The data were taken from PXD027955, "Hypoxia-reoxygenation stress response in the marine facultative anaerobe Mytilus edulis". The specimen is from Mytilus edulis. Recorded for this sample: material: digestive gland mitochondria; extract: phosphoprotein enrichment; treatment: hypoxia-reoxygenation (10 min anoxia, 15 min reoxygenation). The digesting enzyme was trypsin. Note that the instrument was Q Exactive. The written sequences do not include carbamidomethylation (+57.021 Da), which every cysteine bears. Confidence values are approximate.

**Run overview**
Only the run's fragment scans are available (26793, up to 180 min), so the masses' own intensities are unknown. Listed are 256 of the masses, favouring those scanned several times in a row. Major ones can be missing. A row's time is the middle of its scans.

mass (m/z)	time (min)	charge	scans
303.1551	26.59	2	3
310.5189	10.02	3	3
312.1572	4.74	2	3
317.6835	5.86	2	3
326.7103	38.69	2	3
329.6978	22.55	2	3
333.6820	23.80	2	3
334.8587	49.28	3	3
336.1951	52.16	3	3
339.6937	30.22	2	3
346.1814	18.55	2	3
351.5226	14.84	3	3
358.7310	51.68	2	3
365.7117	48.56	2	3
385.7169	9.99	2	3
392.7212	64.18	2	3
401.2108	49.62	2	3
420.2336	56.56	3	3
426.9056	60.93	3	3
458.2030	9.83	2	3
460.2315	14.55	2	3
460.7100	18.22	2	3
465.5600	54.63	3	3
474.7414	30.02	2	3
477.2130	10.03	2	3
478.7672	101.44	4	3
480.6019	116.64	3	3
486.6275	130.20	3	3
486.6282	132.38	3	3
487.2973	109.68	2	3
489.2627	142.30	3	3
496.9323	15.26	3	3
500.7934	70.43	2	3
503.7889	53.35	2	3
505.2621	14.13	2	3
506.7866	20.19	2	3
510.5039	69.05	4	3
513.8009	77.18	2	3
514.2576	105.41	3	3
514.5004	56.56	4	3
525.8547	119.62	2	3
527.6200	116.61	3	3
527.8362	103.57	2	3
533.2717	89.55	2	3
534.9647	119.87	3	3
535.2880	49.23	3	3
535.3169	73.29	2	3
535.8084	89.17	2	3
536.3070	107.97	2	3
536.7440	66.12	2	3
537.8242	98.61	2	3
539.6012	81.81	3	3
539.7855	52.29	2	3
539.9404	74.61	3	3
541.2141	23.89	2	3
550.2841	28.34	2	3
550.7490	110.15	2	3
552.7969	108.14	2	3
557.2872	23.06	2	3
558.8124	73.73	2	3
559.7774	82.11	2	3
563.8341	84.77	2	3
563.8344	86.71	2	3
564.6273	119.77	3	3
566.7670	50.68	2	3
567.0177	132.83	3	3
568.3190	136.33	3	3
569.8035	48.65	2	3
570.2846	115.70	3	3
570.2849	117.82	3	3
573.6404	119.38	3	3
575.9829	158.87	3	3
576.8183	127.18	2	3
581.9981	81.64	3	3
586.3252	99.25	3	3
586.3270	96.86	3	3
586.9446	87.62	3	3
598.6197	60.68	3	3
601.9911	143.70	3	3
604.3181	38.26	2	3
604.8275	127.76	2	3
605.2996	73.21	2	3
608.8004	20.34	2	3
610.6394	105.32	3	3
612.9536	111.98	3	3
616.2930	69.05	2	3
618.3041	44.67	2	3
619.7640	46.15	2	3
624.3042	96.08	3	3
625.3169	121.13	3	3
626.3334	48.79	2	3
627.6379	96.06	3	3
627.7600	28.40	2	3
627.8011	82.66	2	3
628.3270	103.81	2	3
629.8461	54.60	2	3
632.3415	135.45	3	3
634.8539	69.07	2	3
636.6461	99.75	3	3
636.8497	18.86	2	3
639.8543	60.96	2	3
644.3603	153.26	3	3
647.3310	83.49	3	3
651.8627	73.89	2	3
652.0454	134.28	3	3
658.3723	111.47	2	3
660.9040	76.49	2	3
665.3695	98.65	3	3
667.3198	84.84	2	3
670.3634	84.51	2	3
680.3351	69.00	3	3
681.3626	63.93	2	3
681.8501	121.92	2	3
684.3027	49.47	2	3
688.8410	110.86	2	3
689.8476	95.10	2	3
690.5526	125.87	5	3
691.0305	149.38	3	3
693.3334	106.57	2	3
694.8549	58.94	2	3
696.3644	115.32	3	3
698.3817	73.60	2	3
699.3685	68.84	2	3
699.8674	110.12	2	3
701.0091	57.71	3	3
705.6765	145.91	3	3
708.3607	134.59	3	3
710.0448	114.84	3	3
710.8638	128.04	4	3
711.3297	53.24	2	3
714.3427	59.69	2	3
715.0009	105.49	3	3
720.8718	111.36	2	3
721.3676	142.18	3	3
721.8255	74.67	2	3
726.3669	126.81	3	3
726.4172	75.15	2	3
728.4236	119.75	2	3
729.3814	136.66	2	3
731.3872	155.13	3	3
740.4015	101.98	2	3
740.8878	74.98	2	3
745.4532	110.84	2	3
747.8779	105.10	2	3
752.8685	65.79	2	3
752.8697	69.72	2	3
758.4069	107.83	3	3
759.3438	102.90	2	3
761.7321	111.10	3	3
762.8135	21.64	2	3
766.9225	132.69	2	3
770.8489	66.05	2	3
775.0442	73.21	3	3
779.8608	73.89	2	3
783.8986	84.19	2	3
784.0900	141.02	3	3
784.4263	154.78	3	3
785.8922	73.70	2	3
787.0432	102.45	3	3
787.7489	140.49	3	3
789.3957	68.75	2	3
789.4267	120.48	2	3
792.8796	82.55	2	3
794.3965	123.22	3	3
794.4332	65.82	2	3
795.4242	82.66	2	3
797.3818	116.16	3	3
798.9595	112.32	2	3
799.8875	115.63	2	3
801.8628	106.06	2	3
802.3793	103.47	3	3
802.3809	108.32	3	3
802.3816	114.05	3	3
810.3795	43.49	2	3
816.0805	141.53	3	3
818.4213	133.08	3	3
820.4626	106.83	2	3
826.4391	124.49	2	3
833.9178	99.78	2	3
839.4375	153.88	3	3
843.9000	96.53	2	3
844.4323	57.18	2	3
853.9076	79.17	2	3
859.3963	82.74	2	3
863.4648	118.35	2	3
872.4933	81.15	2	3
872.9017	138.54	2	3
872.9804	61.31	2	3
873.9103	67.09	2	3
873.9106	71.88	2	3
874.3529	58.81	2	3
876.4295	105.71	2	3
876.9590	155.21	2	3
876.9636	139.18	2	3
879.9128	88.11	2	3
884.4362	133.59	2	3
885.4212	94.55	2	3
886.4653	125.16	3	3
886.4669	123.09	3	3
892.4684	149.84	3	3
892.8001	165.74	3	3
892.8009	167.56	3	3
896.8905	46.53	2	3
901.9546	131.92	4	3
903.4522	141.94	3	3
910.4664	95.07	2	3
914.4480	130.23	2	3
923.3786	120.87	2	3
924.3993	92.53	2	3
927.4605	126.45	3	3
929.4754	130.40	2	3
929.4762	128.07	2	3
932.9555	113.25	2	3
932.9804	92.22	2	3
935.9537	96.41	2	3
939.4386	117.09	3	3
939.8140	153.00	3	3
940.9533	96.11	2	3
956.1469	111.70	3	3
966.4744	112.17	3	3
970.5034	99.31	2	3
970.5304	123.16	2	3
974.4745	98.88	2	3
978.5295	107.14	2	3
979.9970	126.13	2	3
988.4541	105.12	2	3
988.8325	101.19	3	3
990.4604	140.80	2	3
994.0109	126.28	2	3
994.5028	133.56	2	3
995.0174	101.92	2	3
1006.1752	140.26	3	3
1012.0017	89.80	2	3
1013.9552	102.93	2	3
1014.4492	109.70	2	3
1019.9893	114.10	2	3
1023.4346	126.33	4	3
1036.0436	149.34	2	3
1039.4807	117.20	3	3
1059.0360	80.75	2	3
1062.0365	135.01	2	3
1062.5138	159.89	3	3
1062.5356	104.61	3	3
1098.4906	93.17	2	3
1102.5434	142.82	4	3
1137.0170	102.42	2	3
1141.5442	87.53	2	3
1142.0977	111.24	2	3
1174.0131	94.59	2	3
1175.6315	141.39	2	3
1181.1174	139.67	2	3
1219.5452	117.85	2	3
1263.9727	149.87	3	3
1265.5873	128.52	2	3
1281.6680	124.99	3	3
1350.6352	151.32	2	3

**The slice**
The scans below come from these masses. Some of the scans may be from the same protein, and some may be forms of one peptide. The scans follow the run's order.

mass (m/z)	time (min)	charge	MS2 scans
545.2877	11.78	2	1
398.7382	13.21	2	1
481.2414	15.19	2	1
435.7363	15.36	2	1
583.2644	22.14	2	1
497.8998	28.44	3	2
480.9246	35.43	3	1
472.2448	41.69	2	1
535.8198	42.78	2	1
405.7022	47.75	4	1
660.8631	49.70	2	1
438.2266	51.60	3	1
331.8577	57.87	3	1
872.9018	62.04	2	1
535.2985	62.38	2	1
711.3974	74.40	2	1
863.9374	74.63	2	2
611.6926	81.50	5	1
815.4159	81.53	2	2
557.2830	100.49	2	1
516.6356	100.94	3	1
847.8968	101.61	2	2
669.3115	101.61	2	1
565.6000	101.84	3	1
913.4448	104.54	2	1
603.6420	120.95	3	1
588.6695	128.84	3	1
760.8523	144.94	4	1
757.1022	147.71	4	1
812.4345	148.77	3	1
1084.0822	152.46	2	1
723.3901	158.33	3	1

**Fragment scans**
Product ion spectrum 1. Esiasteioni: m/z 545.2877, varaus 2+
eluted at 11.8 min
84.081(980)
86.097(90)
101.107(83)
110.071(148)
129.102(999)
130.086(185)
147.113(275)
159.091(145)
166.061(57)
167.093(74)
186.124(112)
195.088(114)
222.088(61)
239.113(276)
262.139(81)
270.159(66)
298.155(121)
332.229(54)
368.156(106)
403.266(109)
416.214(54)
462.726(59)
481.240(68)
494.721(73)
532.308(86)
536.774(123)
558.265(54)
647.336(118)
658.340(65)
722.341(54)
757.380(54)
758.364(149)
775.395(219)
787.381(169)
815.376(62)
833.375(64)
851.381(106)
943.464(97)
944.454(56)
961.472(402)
Fragment assignments: y1 +K at 147.113, y3 +GK at 332.229, y4 +A at 403.266, y5 +E at 532.308, y6 +D at 647.336, y7 +Q at 775.395, y8 +W at 961.472, y8^2 at 481.240, b4 at 558.265, b8 at 943.464, y1-H2O at 129.102, y1-NH3 at 130.086, y7-H2O at 757.380, y7-NH3 at 758.364, y8-NH3 at 944.454, b2-NH3 at 298.155, a1 at 101.107, precursor-NH3^2 at 536.774, Imm-K-NH3 at 84.081, Imm-W at 159.091
Candidate: KWQDEAGKK [0.99]
Protein: RP-L3e (MEDL_31145, A0A8S3S6J4)

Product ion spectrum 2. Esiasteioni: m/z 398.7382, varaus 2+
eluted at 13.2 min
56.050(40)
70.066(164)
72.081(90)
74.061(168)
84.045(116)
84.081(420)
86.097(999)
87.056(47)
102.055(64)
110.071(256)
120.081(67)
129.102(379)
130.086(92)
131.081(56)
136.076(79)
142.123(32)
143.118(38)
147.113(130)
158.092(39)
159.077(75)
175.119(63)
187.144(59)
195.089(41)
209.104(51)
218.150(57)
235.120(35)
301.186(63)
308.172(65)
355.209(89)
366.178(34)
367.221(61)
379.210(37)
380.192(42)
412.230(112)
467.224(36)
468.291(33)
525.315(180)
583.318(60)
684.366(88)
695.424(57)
Fragment assignments: y1 +K at 147.113, y2 +A at 218.150, y3 +H at 355.209, y4 +G at 412.230, y5 +L at 525.315, y7 +GI at 695.424, b2 +TG at 159.077, y1-H2O at 129.102, y1-NH3 at 130.086, a1 at 74.061, a2 at 131.081, int(GH) at 195.089, int(HA) at 209.104, int(LGH) at 308.172, int(LGHA) at 379.210, Imm-K-NH3 at 84.081, Imm-L/I at 86.097, Imm-H at 110.071
Candidate: TGILGHAK [0.99]
Protein: Thioredoxin domain-containing protein 9 (MEDL_69163, A0A8S3VSU9)

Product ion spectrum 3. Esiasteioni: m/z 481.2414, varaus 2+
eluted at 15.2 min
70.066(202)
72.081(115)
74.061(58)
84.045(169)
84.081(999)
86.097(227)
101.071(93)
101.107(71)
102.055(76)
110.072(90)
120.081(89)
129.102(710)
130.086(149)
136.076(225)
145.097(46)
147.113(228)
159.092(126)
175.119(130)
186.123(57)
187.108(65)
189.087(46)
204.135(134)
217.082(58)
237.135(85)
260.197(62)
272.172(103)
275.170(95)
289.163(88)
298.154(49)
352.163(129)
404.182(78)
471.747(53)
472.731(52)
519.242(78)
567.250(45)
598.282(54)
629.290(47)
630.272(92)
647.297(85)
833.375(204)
Relative to scan 1, the neutral mass is about 128.09 Da lighter. Shared peaks include that scan's y1. Moved by the same mass: that scan's y3 to 204.135 (y2 here), y4 to 275.170 (y3 here), y6 to 519.242 (y5 here), y7 to 647.297 (y6 here), y8 to 833.375 (y7 here).
Fragment assignments: y1 +K at 147.113, y2 +G at 204.135, y3 +A at 275.170, y5 +DE at 519.242, y6 +Q at 647.297, y7 +W at 833.375, y1-H2O at 129.102, y1-NH3 at 130.086, y2-H2O at 186.123, y2-NH3 at 187.108, y6-H2O at 629.290, y6-NH3 at 630.272, b2-NH3 at 298.154, a1 at 101.107, precursor-NH3^2 at 472.731, Imm-E-H2O at 84.045, Imm-K-NH3 at 84.081, Imm-Q at 101.071, Imm-E at 102.055, Imm-W at 159.092
Candidate: KWQDEAGK [0.99]
Protein: RP-L3e (MEDL_31145, A0A8S3S6J4)

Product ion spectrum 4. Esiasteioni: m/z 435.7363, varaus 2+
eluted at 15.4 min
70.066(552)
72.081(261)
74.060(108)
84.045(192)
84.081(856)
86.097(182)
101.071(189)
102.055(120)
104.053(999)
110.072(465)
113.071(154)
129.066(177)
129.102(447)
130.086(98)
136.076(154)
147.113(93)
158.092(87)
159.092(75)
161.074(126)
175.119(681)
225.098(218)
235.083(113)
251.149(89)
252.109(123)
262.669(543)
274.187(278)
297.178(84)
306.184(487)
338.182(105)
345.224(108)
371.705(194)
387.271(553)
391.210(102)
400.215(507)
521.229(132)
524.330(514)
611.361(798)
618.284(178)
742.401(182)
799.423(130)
Fragment assignments: y1 +R at 175.119, y2 +V at 274.187, y3 +I at 387.271, y4 +H at 524.330, y4^2 at 262.669, y5 +S at 611.361, y5^2 at 306.184, y6 +M at 742.401, y6^2 at 371.705, y7 +G at 799.423, y7^2 at 400.215, b2 +AG at 129.066, y1-NH3 at 158.092, y5-H2O^2 at 297.178, y7-H2O^2 at 391.210, a2 at 101.071, int(SH) at 225.098, int(HI) at 251.149, int(SHI) at 338.182, Imm-V at 72.081, Imm-L/I at 86.097, Imm-M at 104.053, Imm-H at 110.072
Candidate: AGMSHIVR [0.99]
Protein: RP-L3e (MEDL_31145, A0A8S3S6J4)

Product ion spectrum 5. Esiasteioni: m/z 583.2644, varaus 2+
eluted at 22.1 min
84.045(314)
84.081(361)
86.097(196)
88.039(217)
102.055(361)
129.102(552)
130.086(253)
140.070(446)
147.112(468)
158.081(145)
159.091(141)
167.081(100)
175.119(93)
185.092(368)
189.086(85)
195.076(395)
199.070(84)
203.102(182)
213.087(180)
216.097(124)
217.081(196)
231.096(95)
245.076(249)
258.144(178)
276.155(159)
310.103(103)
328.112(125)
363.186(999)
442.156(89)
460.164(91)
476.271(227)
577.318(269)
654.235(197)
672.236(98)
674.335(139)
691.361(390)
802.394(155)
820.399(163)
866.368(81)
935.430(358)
Fragment assignments: y1 +K at 147.112, y2 +E at 276.155, y3 +S at 363.186, y4 +I at 476.271, y5 +T at 577.318, y6 +N at 691.361, y7 +E at 820.399, y8 +D at 935.430, b2 +ET at 231.096, y1-H2O at 129.102, y1-NH3 at 130.086, y2-H2O at 258.144, y6-NH3 at 674.335, y7-H2O at 802.394, b2-H2O at 213.087, b3-H2O at 328.112, a1 at 102.055, a2 at 203.102, int(TD-CO) at 189.086, int(TD-H2O) at 199.070, int(NT) at 216.097, int(TD) at 217.081, int(DE) at 245.076, int(TDEN) at 460.164, Imm-E-H2O at 84.045, Imm-K-NH3 at 84.081, Imm-L/I at 86.097, Imm-D at 88.039
Candidate: ETDENTISEK [0.99]
Protein: MRPS22 (MEDL_51162, A0A8S3U5S4)

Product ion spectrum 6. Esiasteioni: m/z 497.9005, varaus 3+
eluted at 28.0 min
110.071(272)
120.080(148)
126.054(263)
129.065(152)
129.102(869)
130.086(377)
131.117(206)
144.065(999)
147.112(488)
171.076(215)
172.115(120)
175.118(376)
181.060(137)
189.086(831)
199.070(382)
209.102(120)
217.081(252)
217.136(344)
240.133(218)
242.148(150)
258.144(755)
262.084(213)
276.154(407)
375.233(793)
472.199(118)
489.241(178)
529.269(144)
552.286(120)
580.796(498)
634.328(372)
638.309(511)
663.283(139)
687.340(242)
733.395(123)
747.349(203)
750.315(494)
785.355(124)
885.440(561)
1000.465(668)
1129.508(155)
Fragment assignments: y1 +K at 147.112, y2 +E at 276.154, y7 at 747.349, y10^2 +SLR at 552.286, y11^2 +G at 580.796, y12^2 +D at 638.309, b2 +DT at 217.081, y1-H2O at 129.102, y1-NH3 at 130.086, y2-H2O at 258.144, y8-H2O at 885.440, b2-H2O at 199.070, a2 at 189.086, int(PATSD) at 472.199
Candidate: DTDGSLRPATSDEK [0.90]
Protein: MRPS22 (MEDL_51162, A0A8S3U5S4)

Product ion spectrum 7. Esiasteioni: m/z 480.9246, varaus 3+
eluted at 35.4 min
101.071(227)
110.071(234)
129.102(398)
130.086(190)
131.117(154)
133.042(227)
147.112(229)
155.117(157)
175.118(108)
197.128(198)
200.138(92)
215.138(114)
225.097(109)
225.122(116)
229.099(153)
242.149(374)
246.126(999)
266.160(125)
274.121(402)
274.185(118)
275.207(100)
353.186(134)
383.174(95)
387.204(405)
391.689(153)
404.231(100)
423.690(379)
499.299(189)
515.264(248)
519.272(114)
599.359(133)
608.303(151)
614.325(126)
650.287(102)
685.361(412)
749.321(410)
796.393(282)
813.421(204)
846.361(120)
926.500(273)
Fragment assignments: y1 +K at 147.112, y2 +K at 275.207, y4 +SH at 499.299, y5 +D at 614.325, y6 +A at 685.361, y7 +Q at 813.421, y8 +I at 926.500, b2 +CL at 274.121, b3 +L at 387.204, b4 +Q at 515.264, y1-H2O at 129.102, y1-NH3 at 130.086, y7-NH3 at 796.393, y9-NH3^2 at 519.272, a1 at 133.042, a2 at 246.126, int(SH) at 225.097, int(LQ) at 242.149, int(HK) at 266.160, Imm-Q at 101.071, Imm-H at 110.071
Candidate: CLLQIQADSHKK [0.99]
Protein: SLC25A20_29 (MEDL_25541, A0A8S3RPJ2)

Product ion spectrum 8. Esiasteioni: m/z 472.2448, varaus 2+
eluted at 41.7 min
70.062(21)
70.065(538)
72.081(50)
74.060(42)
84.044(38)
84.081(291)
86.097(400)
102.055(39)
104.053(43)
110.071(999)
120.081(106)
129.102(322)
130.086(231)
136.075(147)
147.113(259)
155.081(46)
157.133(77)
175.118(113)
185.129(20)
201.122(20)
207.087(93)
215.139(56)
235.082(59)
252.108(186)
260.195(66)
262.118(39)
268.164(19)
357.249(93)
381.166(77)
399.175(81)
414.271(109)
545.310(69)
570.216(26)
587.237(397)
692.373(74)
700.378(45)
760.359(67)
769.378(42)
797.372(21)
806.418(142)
Fragment assignments: y1 +K at 147.113, y2 +L at 260.195, y3 +P at 357.249, y4 +G at 414.271, y5 +M at 545.310, y6 +F at 692.373, y7 +N at 806.418, b2 +HN at 252.108, b3 +F at 399.175, b5 +MG at 587.237, b7 +PL at 797.372, y1-H2O at 129.102, y1-NH3 at 130.086, b2-NH3 at 235.082, b3-H2O at 381.166, b5-NH3 at 570.216, a7 at 769.378, int(GP) at 155.081, int(NF) at 262.118, int(GPL) at 268.164, Imm-P at 70.065, Imm-K-NH3 at 84.081, Imm-L/I at 86.097, Imm-M at 104.053, Imm-H at 110.071, Imm-F at 120.081
Candidate: HNFMGPLK [0.99]
Protein: RP-L3e (MEDL_31145, A0A8S3S6J4)

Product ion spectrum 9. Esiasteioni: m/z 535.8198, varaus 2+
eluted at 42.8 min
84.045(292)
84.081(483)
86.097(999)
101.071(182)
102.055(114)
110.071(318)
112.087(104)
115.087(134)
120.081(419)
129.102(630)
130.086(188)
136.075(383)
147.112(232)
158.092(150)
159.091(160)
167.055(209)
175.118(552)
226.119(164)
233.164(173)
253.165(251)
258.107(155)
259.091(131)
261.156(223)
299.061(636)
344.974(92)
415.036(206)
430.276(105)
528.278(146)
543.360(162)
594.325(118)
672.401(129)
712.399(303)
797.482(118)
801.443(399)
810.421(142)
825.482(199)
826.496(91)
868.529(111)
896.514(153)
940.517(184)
Fragment assignments: y1 +R at 175.118, y4 +ALA at 430.276, y5 +I at 543.360, y6 +E at 672.401, y7 +E at 801.443, b4 at 528.278, b6 +IA at 712.399, b7 +L at 825.482, b8 +A at 896.514, y1-NH3 at 158.092, y8-NH3 at 940.517, b2-NH3 at 253.165, a7 at 797.482, Imm-E-H2O at 84.045, Imm-L/I at 86.097, Imm-E at 102.055, Imm-R-NH3 at 112.087
Candidate: IREEIALAR [0.99]
Protein: Mitochondrial mRNA-processing protein COX24 C-terminal domain-containing protein (MEDL_31830, A0A8S3SAC8)

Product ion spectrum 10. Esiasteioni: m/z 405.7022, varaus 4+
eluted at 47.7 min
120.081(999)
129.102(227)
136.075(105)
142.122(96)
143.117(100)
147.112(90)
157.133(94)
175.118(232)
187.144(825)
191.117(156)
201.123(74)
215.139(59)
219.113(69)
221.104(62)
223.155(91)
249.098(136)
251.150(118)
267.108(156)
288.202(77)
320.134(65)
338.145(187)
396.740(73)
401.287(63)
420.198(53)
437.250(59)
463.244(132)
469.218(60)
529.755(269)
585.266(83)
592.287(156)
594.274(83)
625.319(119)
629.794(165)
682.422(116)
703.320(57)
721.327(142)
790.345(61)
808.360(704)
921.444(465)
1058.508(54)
Fragment assignments: y1 +R at 175.118, y3 +CK at 463.244, y4 +E at 592.287, y5 +E at 721.327, y6 +S at 808.360, y7 +L at 921.444, y8 +H at 1058.508, y8^2 at 529.755, y9^2 +E at 594.274, y10^2 +A at 629.794, y10^3 at 420.198, y11^3 +F at 469.218, b2 +TI at 215.139, y6-H2O at 790.345, y9-H2O^2 at 585.266, a2 at 187.144, int(FA-CO) at 191.117, int(LS) at 201.123, int(FA) at 219.113, int(HL-CO) at 223.155, int(EH-H2O) at 249.098, int(HL) at 251.150, int(EH) at 267.108, int(AEH-H2O) at 320.134, int(AEH) at 338.145, Imm-F at 120.081
Candidate: TIFAEHLSEECKR [0.99]
Protein: RP-L3e (MEDL_31145, A0A8S3S6J4)

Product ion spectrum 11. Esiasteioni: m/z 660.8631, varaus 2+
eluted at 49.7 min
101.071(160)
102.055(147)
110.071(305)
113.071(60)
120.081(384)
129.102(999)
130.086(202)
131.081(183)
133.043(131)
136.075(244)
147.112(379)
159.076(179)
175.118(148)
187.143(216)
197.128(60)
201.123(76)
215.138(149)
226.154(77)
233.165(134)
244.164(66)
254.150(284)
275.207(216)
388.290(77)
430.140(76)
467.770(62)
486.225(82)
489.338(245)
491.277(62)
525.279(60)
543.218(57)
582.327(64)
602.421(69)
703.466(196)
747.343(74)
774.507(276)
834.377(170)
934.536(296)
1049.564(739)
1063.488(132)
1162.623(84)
Fragment assignments: y1 +K at 147.112, y2 +K at 275.207, y3 +I at 388.290, y4 +T at 489.338, y5 +I at 602.421, y6 +T at 703.466, y7 +A at 774.507, y8 +C at 934.536, y8^2 at 467.770, y9 +D at 1049.564, b2 +GT at 159.076, y1-H2O at 129.102, y1-NH3 at 130.086, b3-H2O at 254.150, a2 at 131.081, a3 at 244.164, int(TI-CO) at 187.143, int(TI-H2O) at 197.128, int(TI) at 215.138, Imm-C(cam) at 133.043
Candidate: GTIDCATITIKK [0.99]
Protein: SLC25A20_29 (MEDL_25541, A0A8S3RPJ2)

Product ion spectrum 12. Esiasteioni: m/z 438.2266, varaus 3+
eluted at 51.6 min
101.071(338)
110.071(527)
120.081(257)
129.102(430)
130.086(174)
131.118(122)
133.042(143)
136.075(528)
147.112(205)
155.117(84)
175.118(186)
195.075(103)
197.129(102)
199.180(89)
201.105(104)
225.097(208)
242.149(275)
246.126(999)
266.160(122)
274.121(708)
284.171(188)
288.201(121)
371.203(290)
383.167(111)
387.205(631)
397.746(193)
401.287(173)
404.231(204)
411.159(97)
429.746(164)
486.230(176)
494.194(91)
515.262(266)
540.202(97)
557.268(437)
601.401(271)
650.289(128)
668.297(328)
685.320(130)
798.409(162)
Relative to scan 7, this peptide measures about 128.09 Da lighter. Shared peaks include scan 7's b2, b3, b4 and y1. Shifted by that mass: that scan's y4 to 371.203 (y3 here), y5 to 486.230 (y4 here), y6 to 557.268 (y5 here), y7 to 685.320 (y6 here), y8 to 798.409 (y7 here).
Fragment assignments: y1 +K at 147.112, y2 +H at 284.171, y3 +S at 371.203, y4 +D at 486.230, y5 +A at 557.268, y6 +Q at 685.320, y7 +I at 798.409, b2 +CL at 274.121, b3 +L at 387.205, b4 +Q at 515.262, y1-H2O at 129.102, y1-NH3 at 130.086, y2-H2O at 266.160, y6-NH3 at 668.297, a1 at 133.042, a2 at 246.126, int(SH) at 225.097, int(LQ) at 242.149, int(ADSH) at 411.159, Imm-Q at 101.071, Imm-H at 110.071
Candidate: CLLQIQADSHK [0.99]
Protein: SLC25A20_29 (MEDL_25541, A0A8S3RPJ2)

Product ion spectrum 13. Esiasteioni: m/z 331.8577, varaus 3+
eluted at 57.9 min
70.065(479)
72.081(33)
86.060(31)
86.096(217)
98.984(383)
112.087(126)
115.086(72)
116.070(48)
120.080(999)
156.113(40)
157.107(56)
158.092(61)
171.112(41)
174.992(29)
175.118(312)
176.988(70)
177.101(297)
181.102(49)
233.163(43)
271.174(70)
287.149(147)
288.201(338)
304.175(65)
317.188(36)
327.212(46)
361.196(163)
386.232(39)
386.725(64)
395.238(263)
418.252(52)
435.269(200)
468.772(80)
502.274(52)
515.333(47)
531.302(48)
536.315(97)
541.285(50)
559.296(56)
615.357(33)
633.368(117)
Fragment assignments: y1 +R at 175.118, y2 +W at 361.196, y2^2 at 181.102, y6^2 at 418.252, y7^2 +T at 468.772, b6 at 633.368, y1-H2O at 157.107, y1-NH3 at 158.092, b5-H2O at 502.274, b6-H2O at 615.357, Imm-L/I at 86.096, Imm-R-NH3 at 112.087, Imm-F at 120.080
Candidate: GTTLFLWR [0.75]
Protein: Reverse transcriptase domain-containing protein (MEDL_15086, A0A8S3QXR4), if the peptide is right

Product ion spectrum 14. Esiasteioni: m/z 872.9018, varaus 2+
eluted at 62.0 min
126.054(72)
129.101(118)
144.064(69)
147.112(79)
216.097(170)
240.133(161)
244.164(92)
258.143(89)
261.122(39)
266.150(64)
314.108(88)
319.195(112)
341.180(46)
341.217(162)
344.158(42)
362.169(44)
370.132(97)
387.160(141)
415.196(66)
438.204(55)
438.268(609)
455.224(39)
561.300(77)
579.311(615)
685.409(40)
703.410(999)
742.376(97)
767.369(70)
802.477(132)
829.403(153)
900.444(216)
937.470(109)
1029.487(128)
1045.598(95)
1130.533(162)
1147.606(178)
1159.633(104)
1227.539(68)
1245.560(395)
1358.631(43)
Fragment assignments: y1 +K at 147.112, y3 +TA at 319.195, y5 +PY at 579.311, y6 +Y at 742.376, y7 +S at 829.403, y8 +A at 900.444, y9 +E at 1029.487, y10 +T at 1130.533, y11 +D at 1245.560, y12 +I at 1358.631, b2 +TN at 216.097, b4 +NG at 387.160, y1-H2O at 129.101, y5-H2O at 561.300, y11-H2O at 1227.539, b4-NH3 at 370.132, int(YP) at 261.122, int(PYT-H2O) at 344.158, int(PYT) at 362.169
Candidate: TNNGIDTEASYPYTAK [0.99]
Protein: CTSL (MEDL_9886, A0A8S3QII9)
Likely co-fragmented peptide: GSIVTQNGSVVPPAPPPK (2+), giving y2 at 244.164, b3 at 258.143, y3 at 341.217, y4 at 438.268, y7 at 703.410, y8 at 802.477, y11 at 1045.598, y12 at 1159.633

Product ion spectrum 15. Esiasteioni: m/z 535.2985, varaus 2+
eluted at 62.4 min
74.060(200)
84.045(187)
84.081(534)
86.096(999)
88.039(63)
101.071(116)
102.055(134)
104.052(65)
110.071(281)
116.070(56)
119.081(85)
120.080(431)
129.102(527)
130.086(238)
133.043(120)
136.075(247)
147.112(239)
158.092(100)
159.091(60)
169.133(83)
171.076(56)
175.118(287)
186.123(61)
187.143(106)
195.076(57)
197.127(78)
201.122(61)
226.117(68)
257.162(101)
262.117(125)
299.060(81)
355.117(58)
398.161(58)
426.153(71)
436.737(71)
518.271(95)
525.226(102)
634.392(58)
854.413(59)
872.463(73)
Fragment assignments: nothing assigned
Candidate: no reliable match

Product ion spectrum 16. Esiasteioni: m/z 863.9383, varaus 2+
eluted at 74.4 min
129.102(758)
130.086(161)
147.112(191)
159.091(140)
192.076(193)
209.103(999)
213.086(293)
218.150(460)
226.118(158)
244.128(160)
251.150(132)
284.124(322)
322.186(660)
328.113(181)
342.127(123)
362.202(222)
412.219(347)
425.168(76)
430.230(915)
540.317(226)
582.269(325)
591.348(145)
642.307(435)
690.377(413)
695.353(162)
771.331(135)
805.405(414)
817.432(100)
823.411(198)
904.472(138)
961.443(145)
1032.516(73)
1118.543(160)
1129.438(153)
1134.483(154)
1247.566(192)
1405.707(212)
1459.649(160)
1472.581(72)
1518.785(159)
Fragment assignments: y1 +K at 147.112, y3 +SQ at 362.202, y7 at 690.377, y8 +N[+0.9840] at 805.405, y9 +V at 904.472, y13 at 1405.707, y14 +I at 1518.785, b2 +AH at 209.103, b3 +I at 322.186, b5 +ME at 582.269, b6 +I at 695.353, b7 +Q at 823.411, y1-H2O at 129.102, y1-NH3 at 130.086, int(HI) at 251.150, int(TISQ) at 430.230
Candidate: AHIMEIQVN[+0.9840]GGTISQK [0.99]
Protein: RP-L3e (MEDL_31145, A0A8S3S6J4)

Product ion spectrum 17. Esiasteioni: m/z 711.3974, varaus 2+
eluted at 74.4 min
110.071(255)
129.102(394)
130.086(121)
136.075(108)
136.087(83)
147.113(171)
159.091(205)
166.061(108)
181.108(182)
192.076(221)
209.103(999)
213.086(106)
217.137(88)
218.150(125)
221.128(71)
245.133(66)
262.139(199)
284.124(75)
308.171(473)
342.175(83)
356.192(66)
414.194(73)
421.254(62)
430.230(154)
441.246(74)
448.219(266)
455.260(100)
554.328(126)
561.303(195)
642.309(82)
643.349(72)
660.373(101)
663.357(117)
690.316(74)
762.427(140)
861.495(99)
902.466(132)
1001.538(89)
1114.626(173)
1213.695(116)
Fragment assignments: y1 +K at 147.113, y6 at 762.427, y7 +V at 861.495, b4 at 448.219, b5 +L at 561.303, b6 +V at 660.373, b8 +QN at 902.466, y1-H2O at 129.102, y1-NH3 at 130.086, b6-NH3 at 643.349, int(VQN) at 342.175, int(QNI) at 356.192, int(LVQN) at 455.260, Imm-Y at 136.075
Candidate: KMTSLVQNIPYK [0.90]
Protein: Mutator-like transposase domain-containing protein (MEDL_23214, A0A8S3RQF0)

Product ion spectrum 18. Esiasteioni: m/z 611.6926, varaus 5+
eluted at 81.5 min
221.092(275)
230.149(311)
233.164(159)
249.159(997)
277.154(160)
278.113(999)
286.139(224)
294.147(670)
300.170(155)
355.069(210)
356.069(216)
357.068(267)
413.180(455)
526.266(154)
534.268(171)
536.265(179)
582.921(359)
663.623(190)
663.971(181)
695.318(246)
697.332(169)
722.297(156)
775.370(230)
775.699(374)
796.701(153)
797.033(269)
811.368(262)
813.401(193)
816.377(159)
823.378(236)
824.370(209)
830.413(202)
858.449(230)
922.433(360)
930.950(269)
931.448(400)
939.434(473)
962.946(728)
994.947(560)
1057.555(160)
Fragment assignments: y2 +M[+15.9949]K at 294.147, y6 at 722.297, y17^2 at 994.947, y17^3 at 663.623, y21^3 at 796.701, b2 +IY at 277.154, y2-CH4SO at 230.149, y17-CH4SO^2 at 962.946, a2 at 249.159, int(YGG) at 278.113, int(IGD) at 286.139, y21^3 iso1 at 797.033
Candidate: IYGGYIGDVKPVAHM[+15.9949]IGEMREPSEDM[+15.9949]K [0.35]; alternatively IYGGYIGDVKPVAHMIGEM[+15.9949]REPSEDM[+15.9949]K [0.25]
Same sequence; the site is what is uncertain.
Protein: THD domain-containing protein (MEDL_58070, A0A8S3UIX5), if the peptide is right

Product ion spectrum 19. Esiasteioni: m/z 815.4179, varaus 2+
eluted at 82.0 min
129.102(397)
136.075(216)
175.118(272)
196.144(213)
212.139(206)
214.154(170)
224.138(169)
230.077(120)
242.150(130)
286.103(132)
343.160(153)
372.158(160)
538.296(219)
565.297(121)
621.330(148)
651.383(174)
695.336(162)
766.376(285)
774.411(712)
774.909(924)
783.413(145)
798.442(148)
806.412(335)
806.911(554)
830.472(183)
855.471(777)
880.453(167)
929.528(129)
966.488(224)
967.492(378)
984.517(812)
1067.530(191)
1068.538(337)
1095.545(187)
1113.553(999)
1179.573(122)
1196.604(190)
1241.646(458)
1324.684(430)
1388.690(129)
Fragment assignments: y1 +R at 175.118, y4 +SLY at 538.296, y5 +L at 651.383, y6 +F at 798.442, y7 +G at 855.471, y8 +E at 984.517, y9 +E at 1113.553, y10 +K at 1241.646, y10^2 at 621.330, y11 +M[+15.9949] at 1388.690, b2 +QL at 242.150, b10 at 1179.573, y8-H2O at 966.488, y8-NH3 at 967.492, y9-H2O at 1095.545, y11-CH4SO at 1324.684, b2-H2O at 224.138, b3-NH3 at 372.158, a2 at 214.154, precursor-H2O^2 at 806.412, precursor-NH3^2 at 806.911, Imm-Y at 136.075
Candidate: QLM[+15.9949]KEEGFLSLYR [0.99]
Protein: SLC25A20_29 (MEDL_25541, A0A8S3RPJ2)

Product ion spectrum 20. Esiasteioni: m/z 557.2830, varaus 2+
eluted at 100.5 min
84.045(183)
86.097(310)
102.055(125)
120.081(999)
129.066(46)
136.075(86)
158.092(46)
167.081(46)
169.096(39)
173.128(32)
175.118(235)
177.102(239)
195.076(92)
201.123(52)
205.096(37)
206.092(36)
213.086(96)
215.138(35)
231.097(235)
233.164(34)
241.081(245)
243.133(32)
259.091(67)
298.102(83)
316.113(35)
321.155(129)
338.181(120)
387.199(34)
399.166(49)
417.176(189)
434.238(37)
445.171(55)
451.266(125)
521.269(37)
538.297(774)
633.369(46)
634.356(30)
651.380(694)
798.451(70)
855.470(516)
Against scan 19, the neutral mass is about 516.27 Da lighter. Recurring here: that scan's y1, y4, y5, y6 and y7.
Fragment assignments: y1 +R at 175.118, y2 +Y at 338.181, y3 +L at 451.266, y4 +S at 538.297, y5 +L at 651.380, y6 +F at 798.451, y7 +G at 855.470, b2 +EE at 259.091, b3 +G at 316.113, y1-NH3 at 158.092, y2-NH3 at 321.155, y3-NH3 at 434.238, y4-NH3 at 521.269, y5-H2O at 633.369, y5-NH3 at 634.356, b2-H2O at 241.081, b3-H2O at 298.102, b4-H2O at 445.171, a1 at 102.055, a2 at 231.097, int(LS-CO) at 173.128, int(GF-CO) at 177.102, int(LS) at 201.123, int(GF) at 205.096, Imm-E-H2O at 84.045, Imm-L/I at 86.097, Imm-F at 120.081, Imm-Y at 136.075
Candidate: EEGFLSLYR [0.99]
Protein: SLC25A20_29 (MEDL_25541, A0A8S3RPJ2)

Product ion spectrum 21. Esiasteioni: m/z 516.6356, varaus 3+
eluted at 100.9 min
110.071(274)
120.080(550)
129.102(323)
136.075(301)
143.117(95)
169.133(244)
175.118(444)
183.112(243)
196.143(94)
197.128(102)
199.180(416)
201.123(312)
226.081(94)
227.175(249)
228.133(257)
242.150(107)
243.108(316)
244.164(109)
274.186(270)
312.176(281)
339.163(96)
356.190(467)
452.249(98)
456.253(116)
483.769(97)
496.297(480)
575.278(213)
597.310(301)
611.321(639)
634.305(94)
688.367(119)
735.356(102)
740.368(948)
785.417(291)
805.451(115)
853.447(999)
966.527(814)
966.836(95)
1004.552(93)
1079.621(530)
Fragment assignments: y1 +R at 175.118, y2 +H at 312.176, y4 +AI at 496.297, y5 +D at 611.321, y6 +E at 740.368, y7 +L at 853.447, y8 +L at 966.527, y8^2 at 483.769, y9 +I at 1079.621, b2 +IN at 228.133, b3 +Q at 356.190, b3-NH3 at 339.163, b4-NH3 at 452.249, int(II-CO) at 199.180, int(II) at 227.175, int(QI) at 242.150, int(NQ) at 243.108, Imm-H at 110.071
Candidate: INQIILLEDAIHR [0.99]
Protein: Cilia- and flagella-associated protein 43 (MEDL_49346, A0A8S3TTM5)

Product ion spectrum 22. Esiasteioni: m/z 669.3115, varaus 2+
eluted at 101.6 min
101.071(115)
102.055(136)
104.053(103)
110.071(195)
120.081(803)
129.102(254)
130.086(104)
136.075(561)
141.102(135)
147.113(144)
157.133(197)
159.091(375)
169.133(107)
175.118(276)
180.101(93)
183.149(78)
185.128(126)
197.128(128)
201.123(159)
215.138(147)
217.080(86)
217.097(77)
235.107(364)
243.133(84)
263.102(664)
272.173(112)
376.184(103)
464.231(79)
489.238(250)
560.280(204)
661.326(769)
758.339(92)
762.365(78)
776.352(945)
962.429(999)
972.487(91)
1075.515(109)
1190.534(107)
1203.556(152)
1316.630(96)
Fragment assignments: y1 +R at 175.118, y4 +GQE at 489.238, y5 +A at 560.280, y6 +T at 661.326, y7 +D at 776.352, y8 +W at 962.429, y9 +I at 1075.515, y10 +D at 1190.534, b2 +FD at 263.102, b3 +I at 376.184, y7-H2O at 758.339, a2 at 235.107, int(DT) at 217.080, Imm-Q at 101.071, Imm-E at 102.055, Imm-F at 120.081, Imm-W at 159.091
Candidate: FDIWDTAGQER [0.99]
Protein: Rab5 (MEDL_33987, A0A8S3SR47)

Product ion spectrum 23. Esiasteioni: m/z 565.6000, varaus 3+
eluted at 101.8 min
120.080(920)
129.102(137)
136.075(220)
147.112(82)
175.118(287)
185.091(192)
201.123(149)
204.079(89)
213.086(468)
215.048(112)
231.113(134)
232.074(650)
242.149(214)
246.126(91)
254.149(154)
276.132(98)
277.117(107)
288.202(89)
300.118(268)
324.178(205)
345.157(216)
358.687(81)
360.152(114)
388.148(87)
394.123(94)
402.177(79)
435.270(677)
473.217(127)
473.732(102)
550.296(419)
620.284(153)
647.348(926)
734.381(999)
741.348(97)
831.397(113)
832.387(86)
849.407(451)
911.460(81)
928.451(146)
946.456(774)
Fragment assignments: y1 +R at 175.118, y2 +I at 288.202, y3 +F at 435.270, y4 +D at 550.296, y5 +P at 647.348, y5^2 at 324.178, y6 +S at 734.381, y7 +D at 849.407, y8 +P at 946.456, y8^2 at 473.732, b2 +AC at 232.074, b3 +I at 345.157, b4 +Q at 473.217, b5 +F at 620.284, y6-H2O^2 at 358.687, y7-H2O at 831.397, y7-NH3 at 832.387, y8-H2O at 928.451, a2 at 204.079, int(SP) at 185.091, int(PD) at 213.086, int(IQ) at 242.149, int(QF) at 276.132, int(FE) at 277.117, int(PDS) at 300.118, int(PDF) at 360.152, int(CIQ) at 402.177, Imm-F at 120.080
Candidate: ACIQFEPDSPDFIR [0.99]
Protein: MRPS22 (MEDL_51162, A0A8S3U5S4)

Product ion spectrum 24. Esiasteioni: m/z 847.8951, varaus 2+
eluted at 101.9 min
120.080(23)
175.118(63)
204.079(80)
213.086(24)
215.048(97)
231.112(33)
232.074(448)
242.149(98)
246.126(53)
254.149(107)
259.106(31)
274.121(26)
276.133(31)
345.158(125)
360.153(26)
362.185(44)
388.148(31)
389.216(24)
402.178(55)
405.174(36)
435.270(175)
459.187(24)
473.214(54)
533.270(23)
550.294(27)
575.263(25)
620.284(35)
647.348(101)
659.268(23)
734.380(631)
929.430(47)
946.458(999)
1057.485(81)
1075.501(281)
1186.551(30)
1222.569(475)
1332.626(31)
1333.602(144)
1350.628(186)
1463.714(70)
The same neutral mass as scan 23, in a different charge state and at about the same time. The peaks in common include that scan's b4, b5, y1, y3, y4, y5, y6 and y8.
Fragment assignments: y1 +R at 175.118, y3 +FI at 435.270, y4 +D at 550.294, y5 +P at 647.348, y6 +S at 734.380, y8 +PD at 946.458, y9 +E at 1075.501, y10 +F at 1222.569, y11 +Q at 1350.628, y12 +I at 1463.714, b2 +AC at 232.074, b3 +I at 345.158, b4 +Q at 473.214, b5 +F at 620.284, y4-NH3 at 533.270, y8-NH3 at 929.430, y9-H2O at 1057.485, y11-H2O at 1332.626, y11-NH3 at 1333.602, a2 at 204.079, int(PD) at 213.086, int(IQ) at 242.149, int(CI-CO) at 246.126, int(CI) at 274.121, int(QF) at 276.133, int(PDF) at 360.153, int(IQF) at 389.216, int(CIQ) at 402.178, int(QFE) at 405.174, int(PDSPDF) at 659.268, Imm-F at 120.080
Candidate: ACIQFEPDSPDFIR [0.99]
Protein: MRPS22 (MEDL_51162, A0A8S3U5S4)

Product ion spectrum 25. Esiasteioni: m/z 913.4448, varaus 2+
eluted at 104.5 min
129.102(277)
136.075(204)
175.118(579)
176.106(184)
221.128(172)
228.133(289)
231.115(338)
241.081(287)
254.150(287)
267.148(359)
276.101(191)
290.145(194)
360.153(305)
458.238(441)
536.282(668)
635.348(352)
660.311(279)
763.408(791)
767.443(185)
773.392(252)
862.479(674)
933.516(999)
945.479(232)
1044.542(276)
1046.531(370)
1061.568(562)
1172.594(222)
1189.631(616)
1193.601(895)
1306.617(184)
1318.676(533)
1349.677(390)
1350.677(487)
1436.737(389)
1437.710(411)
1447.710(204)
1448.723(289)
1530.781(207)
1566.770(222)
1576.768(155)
Fragment assignments: y1 +R at 175.118, y4 +PGE at 458.238, y6 +MA at 660.311, y7 +I at 773.392, y9 +TA at 945.479, y10 +T at 1046.531, y11 +F at 1193.601, y13 +GV at 1349.677, y14 +S at 1436.737, b3 +AGM[+15.9949] at 276.101, y13 iso1 at 1350.677
Candidate: AGM[+15.9949]LSGVFTTAIMAPGER picked at isotope +1 [0.90]
Protein: SLC25A20_29 (MEDL_25541, A0A8S3RPJ2)

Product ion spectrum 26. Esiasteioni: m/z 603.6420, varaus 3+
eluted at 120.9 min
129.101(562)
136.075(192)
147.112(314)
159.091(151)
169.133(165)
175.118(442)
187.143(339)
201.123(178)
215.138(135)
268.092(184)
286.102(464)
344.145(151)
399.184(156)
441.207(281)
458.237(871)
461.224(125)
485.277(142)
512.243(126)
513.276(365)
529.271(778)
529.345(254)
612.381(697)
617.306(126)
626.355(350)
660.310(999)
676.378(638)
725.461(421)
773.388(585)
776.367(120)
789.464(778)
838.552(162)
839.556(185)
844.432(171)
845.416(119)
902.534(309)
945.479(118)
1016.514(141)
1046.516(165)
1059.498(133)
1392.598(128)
Fragment assignments: y1 +R at 175.118, y4 +PGE at 458.237, y5 +A at 529.271, y6 +M at 660.310, y7 +I at 773.388, y8 +A at 844.432, y9 +T at 945.479, y4-NH3 at 441.207, y5-NH3 at 512.243
Candidate: AGMLSGVFTTAIMAPGER [0.90]
Protein: SLC25A20_29 (MEDL_25541, A0A8S3RPJ2)

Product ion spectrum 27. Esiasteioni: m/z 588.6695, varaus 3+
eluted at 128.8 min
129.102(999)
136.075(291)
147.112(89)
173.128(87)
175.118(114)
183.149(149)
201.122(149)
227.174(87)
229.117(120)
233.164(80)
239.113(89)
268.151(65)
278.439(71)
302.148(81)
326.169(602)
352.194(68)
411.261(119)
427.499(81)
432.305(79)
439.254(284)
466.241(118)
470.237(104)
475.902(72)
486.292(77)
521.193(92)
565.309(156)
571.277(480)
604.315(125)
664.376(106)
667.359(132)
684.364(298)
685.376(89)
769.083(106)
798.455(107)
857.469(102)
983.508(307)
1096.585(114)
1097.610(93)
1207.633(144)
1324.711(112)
Fragment assignments: y1 +K at 147.112, y4 +HEG at 470.237, y5 +T at 571.277, y6 +I at 684.364, y9 +DAL at 983.508, y10 +L at 1096.585, y12 +DI at 1324.711, y1-H2O at 129.102, int(PLD) at 326.169, int(ITH) at 352.194, int(PLDI) at 439.254, int(PLDILD) at 667.359
Candidate: TKPLDILDALITHEGK [0.90]
Protein: NRD1 (MEDL_24918, A0A8S3RVV0)

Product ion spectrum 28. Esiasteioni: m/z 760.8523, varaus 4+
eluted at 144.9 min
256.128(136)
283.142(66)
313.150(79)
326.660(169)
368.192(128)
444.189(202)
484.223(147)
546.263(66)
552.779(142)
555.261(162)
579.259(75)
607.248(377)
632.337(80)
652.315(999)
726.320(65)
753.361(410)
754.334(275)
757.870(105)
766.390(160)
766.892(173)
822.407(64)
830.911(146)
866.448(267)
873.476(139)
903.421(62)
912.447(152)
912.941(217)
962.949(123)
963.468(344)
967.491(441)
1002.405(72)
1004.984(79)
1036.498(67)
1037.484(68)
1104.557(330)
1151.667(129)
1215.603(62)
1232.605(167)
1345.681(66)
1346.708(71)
Fragment assignments: y4 at 484.223, y5 +A at 555.261, y6 +P at 652.315, y6^2 at 326.660, y7 +T at 753.361, y8 +L at 866.448, y9 +T at 967.491, y10 +H at 1104.557, y10^2 at 552.779, y11 +Q at 1232.605, y12 +L at 1345.681, y13^2 +W at 766.390, y14^2 +E at 830.911, y15^2 +Y at 912.447, y13-NH3^2 at 757.870, int(PAS) at 256.128, int(PASG) at 313.150, int(PASGM) at 444.189, int(PASGMY) at 607.248, y13^2 iso1 at 766.892, y15^2 iso1 at 912.941
Candidate: DVPASGMYFM[+15.9949]TYEWLQHTLTPAGHDR picked at isotope +1 [0.70]; alternatively DVPASGM[+15.9949]YFMTYEWLQHTLTPAGHDR picked at isotope +1 [0.30]
Same sequence; the site is what is uncertain.
Protein: SLC25A20_29 (MEDL_25541, A0A8S3RPJ2)

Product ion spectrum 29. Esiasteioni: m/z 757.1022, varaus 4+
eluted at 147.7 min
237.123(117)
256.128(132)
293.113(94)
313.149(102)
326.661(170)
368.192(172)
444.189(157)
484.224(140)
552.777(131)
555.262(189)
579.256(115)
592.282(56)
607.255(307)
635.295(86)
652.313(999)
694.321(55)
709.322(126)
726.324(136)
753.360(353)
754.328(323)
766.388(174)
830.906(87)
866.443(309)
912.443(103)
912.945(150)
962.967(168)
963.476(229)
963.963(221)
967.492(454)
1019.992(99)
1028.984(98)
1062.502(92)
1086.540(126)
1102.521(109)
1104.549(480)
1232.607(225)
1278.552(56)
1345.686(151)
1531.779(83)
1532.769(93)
Fragment assignments: y4 at 484.224, y5 +A at 555.262, y6 +P at 652.313, y6^2 at 326.661, y7 +T at 753.360, y8 +L at 866.443, y9 +T at 967.492, y10 +H at 1104.549, y10^2 at 552.777, y11 +Q at 1232.607, y12 +L at 1345.686, y13 +W at 1531.779, y13^2 at 766.388, y14^2 +E at 830.906, y15^2 +Y at 912.443, y16^2 +T at 962.967, y10-H2O at 1086.540, int(PAS) at 256.128, int(YE) at 293.113, int(PASG) at 313.149, int(PASGM) at 444.189, int(PASGMY) at 607.255, y15^2 iso1 at 912.945, y16^2 iso1 at 963.476
Candidate: DVPASGMYFMTYEWLQHTLTPAGHDR picked at isotope +2 [0.99]
Protein: SLC25A20_29 (MEDL_25541, A0A8S3RPJ2)

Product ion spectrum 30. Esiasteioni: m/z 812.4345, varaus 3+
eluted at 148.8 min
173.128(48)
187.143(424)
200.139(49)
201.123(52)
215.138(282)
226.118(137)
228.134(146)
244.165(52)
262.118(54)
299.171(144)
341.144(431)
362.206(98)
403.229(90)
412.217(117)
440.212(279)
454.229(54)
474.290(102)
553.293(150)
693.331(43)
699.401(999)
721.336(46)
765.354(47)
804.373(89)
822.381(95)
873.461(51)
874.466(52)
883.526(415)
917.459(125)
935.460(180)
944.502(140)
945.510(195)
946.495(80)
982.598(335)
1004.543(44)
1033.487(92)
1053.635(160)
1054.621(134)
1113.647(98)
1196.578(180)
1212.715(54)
Fragment assignments: y4 at 474.290, y6 +PQ at 699.401, y8 +AL at 883.526, y9 +V at 982.598, y10 +A at 1053.635, b2 +TL at 215.138, b3 +F at 362.206, b8 at 765.354, b9 +G at 822.381, b10 +I at 935.460, b12 +FN at 1196.578, b9-H2O at 804.373, b10-H2O at 917.459, a2 at 187.143, int(PQ) at 226.118, int(FN) at 262.118, int(PQD) at 341.144, int(PQDV) at 440.212, int(LPQD) at 454.229, int(PQDVL) at 553.293
Candidate: TLFAGGM[+15.9949]AGIFNWAVALPQDVLK [0.99]
Protein: SLC25A20_29 (MEDL_25541, A0A8S3RPJ2)

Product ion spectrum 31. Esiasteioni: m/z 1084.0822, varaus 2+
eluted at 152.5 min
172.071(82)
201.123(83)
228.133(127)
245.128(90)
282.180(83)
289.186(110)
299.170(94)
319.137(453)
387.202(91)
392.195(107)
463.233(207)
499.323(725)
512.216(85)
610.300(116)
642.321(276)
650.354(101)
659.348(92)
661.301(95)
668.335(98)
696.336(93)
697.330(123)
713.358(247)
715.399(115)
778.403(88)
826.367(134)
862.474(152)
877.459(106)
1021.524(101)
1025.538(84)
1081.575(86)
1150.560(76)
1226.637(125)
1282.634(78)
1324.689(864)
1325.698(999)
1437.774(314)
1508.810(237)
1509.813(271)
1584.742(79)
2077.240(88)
Fragment assignments: y3 +AAK at 289.186, y5 +PI at 499.323, y7 +SE at 715.399, y12 at 1324.689, y13 +L at 1437.774, y14 +A at 1508.810, b2 +NG at 172.071, b3 +F at 319.137, b6 +LNL at 659.348, y2-NH3 at 201.123, b6-NH3 at 642.321, b7-NH3 at 713.358, int(LN) at 228.133, int(PF) at 245.128, int(ALP) at 282.180, int(NLA) at 299.170, int(PFF) at 392.195, int(PFFA) at 463.233, int(PFFAF) at 610.300, int(PFFAFS) at 697.330, y12 iso1 at 1325.698, y14 iso1 at 1509.813
Candidate: NGFLNLALPFFAFSEPIAAK [0.90]
Protein: E1 ubiquitin-activating enzyme (MEDL_52832, A0A8S3U3H1)

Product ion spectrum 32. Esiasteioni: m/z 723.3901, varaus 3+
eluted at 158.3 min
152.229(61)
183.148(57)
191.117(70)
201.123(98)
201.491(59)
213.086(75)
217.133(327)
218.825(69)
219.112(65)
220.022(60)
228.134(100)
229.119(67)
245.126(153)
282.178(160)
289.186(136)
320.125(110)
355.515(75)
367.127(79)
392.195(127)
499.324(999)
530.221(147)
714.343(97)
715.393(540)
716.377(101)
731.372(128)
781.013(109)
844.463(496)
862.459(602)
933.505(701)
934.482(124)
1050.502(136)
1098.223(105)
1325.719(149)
Compared with scan 31, the neutral mass is about 1.00 Da heavier. Recurring here: that scan's y3, y5 and y7.
Fragment assignments: y3 +AAK at 289.186, y5 +PI at 499.324, y7 +SE at 715.393, y8 +F at 862.459, y9 +A at 933.505, b3 +N[+0.9840]GF at 320.125, b7 at 731.372, b8 +L at 844.463, y2-NH3 at 201.123, b5-NH3 at 530.221, b7-NH3 at 714.343, int(FA-CO) at 191.117, int(PF-CO) at 217.133, int(FA) at 219.112, int(LN) at 228.134, int(PF) at 245.126, int(PFF) at 392.195
Candidate: N[+0.9840]GFLNLALPFFAFSEPIAAK [0.85]
Protein: E1 ubiquitin-activating enzyme (MEDL_52832, A0A8S3U3H1)

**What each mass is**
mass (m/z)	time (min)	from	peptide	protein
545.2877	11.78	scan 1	KWQDEAGKK	RP-L3e (A0A8S3S6J4)
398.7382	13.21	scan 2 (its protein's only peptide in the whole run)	TGILGHAK	Thioredoxin domain-containing protein 9 (A0A8S3VSU9) (rests on one peptide)
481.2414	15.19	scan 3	KWQDEAGK	RP-L3e (A0A8S3S6J4)
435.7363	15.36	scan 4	AGMSHIVR	RP-L3e (A0A8S3S6J4)
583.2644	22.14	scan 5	ETDENTISEK	MRPS22 (A0A8S3U5S4)
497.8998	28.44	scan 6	DTDGSLRPATSDEK	MRPS22 (A0A8S3U5S4)
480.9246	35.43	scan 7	CLLQIQADSHKK	SLC25A20_29 (A0A8S3RPJ2)
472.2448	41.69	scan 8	HNFMGPLK	RP-L3e (A0A8S3S6J4)
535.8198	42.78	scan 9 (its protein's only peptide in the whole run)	IREEIALAR	Mitochondrial mRNA-processing protein COX24 C-terminal domain-containing protein (A0A8S3SAC8) (rests on one peptide)
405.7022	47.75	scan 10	TIFAEHLSEECKR	RP-L3e (A0A8S3S6J4)
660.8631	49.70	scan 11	GTIDCATITIKK	SLC25A20_29 (A0A8S3RPJ2)
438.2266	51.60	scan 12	CLLQIQADSHK	SLC25A20_29 (A0A8S3RPJ2)
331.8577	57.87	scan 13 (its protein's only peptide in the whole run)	GTTLFLWR (uncertain)	Reverse transcriptase domain-containing protein (A0A8S3QXR4), if the peptide is right (rests on one peptide)
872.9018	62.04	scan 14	TNNGIDTEASYPYTAK	CTSL (A0A8S3QII9)
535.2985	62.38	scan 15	unassigned	-
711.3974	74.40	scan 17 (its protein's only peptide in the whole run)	KMTSLVQNIPYK	Mutator-like transposase domain-containing protein (A0A8S3RQF0) (rests on one peptide)
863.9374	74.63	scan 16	AHIMEIQVN[+0.9840]GGTISQK	RP-L3e (A0A8S3S6J4)
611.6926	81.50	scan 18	IYGGYIGDVKPVAHM[+15.9949]IGEMREPSEDM[+15.9949]K (only a guess)	THD domain-containing protein (A0A8S3UIX5), if the peptide is right
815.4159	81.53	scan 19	QLM[+15.9949]KEEGFLSLYR	SLC25A20_29 (A0A8S3RPJ2)
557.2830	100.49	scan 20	EEGFLSLYR	SLC25A20_29 (A0A8S3RPJ2)
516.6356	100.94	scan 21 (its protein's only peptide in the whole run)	INQIILLEDAIHR	Cilia- and flagella-associated protein 43 (A0A8S3TTM5) (rests on one peptide)
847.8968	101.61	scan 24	ACIQFEPDSPDFIR	MRPS22 (A0A8S3U5S4)
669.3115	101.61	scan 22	FDIWDTAGQER	Rab5 (A0A8S3SR47)
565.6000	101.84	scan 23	ACIQFEPDSPDFIR	MRPS22 (A0A8S3U5S4)
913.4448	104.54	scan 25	AGM[+15.9949]LSGVFTTAIMAPGER picked at isotope +1	SLC25A20_29 (A0A8S3RPJ2)
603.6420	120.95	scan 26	AGMLSGVFTTAIMAPGER	SLC25A20_29 (A0A8S3RPJ2)
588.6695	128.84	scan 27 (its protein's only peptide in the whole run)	TKPLDILDALITHEGK	NRD1 (A0A8S3RVV0) (rests on one peptide)
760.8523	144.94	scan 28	DVPASGMYFM[+15.9949]TYEWLQHTLTPAGHDR picked at isotope +1 (site uncertain)	SLC25A20_29 (A0A8S3RPJ2)
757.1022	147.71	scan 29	DVPASGMYFMTYEWLQHTLTPAGHDR picked at isotope +2	SLC25A20_29 (A0A8S3RPJ2)
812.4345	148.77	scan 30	TLFAGGM[+15.9949]AGIFNWAVALPQDVLK	SLC25A20_29 (A0A8S3RPJ2)
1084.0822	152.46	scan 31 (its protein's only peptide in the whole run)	NGFLNLALPFFAFSEPIAAK	E1 ubiquitin-activating enzyme (A0A8S3U3H1) (rests on one peptide)
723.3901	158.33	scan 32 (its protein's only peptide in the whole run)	N[+0.9840]GFLNLALPFFAFSEPIAAK	E1 ubiquitin-activating enzyme (A0A8S3U3H1) (rests on one peptide)

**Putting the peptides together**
- Scans 1, 3, 4, 8, 10 and 16: 6 peptides of RP-L3e (MEDL_31145, A0A8S3S6J4). These scans cover residues 51-58, 104-116, 136-144, 178-193 and 386-393 of its 403 residues.
- Scans 5, 6, 23 and 24: 3 peptides of MRPS22 (MEDL_51162, A0A8S3U5S4). These scans cover residues 96-109, 151-164 and 271-280 of its 321 residues.
- Scans 7, 11, 12, 19, 20, 25, 26, 28, 29 and 30: 8 peptides of SLC25A20_29 (MEDL_25541, A0A8S3RPJ2). These scans cover residues 51-62, 113-130, 133-144, 176-201, 209-231 and 252-264 of its 298 residues.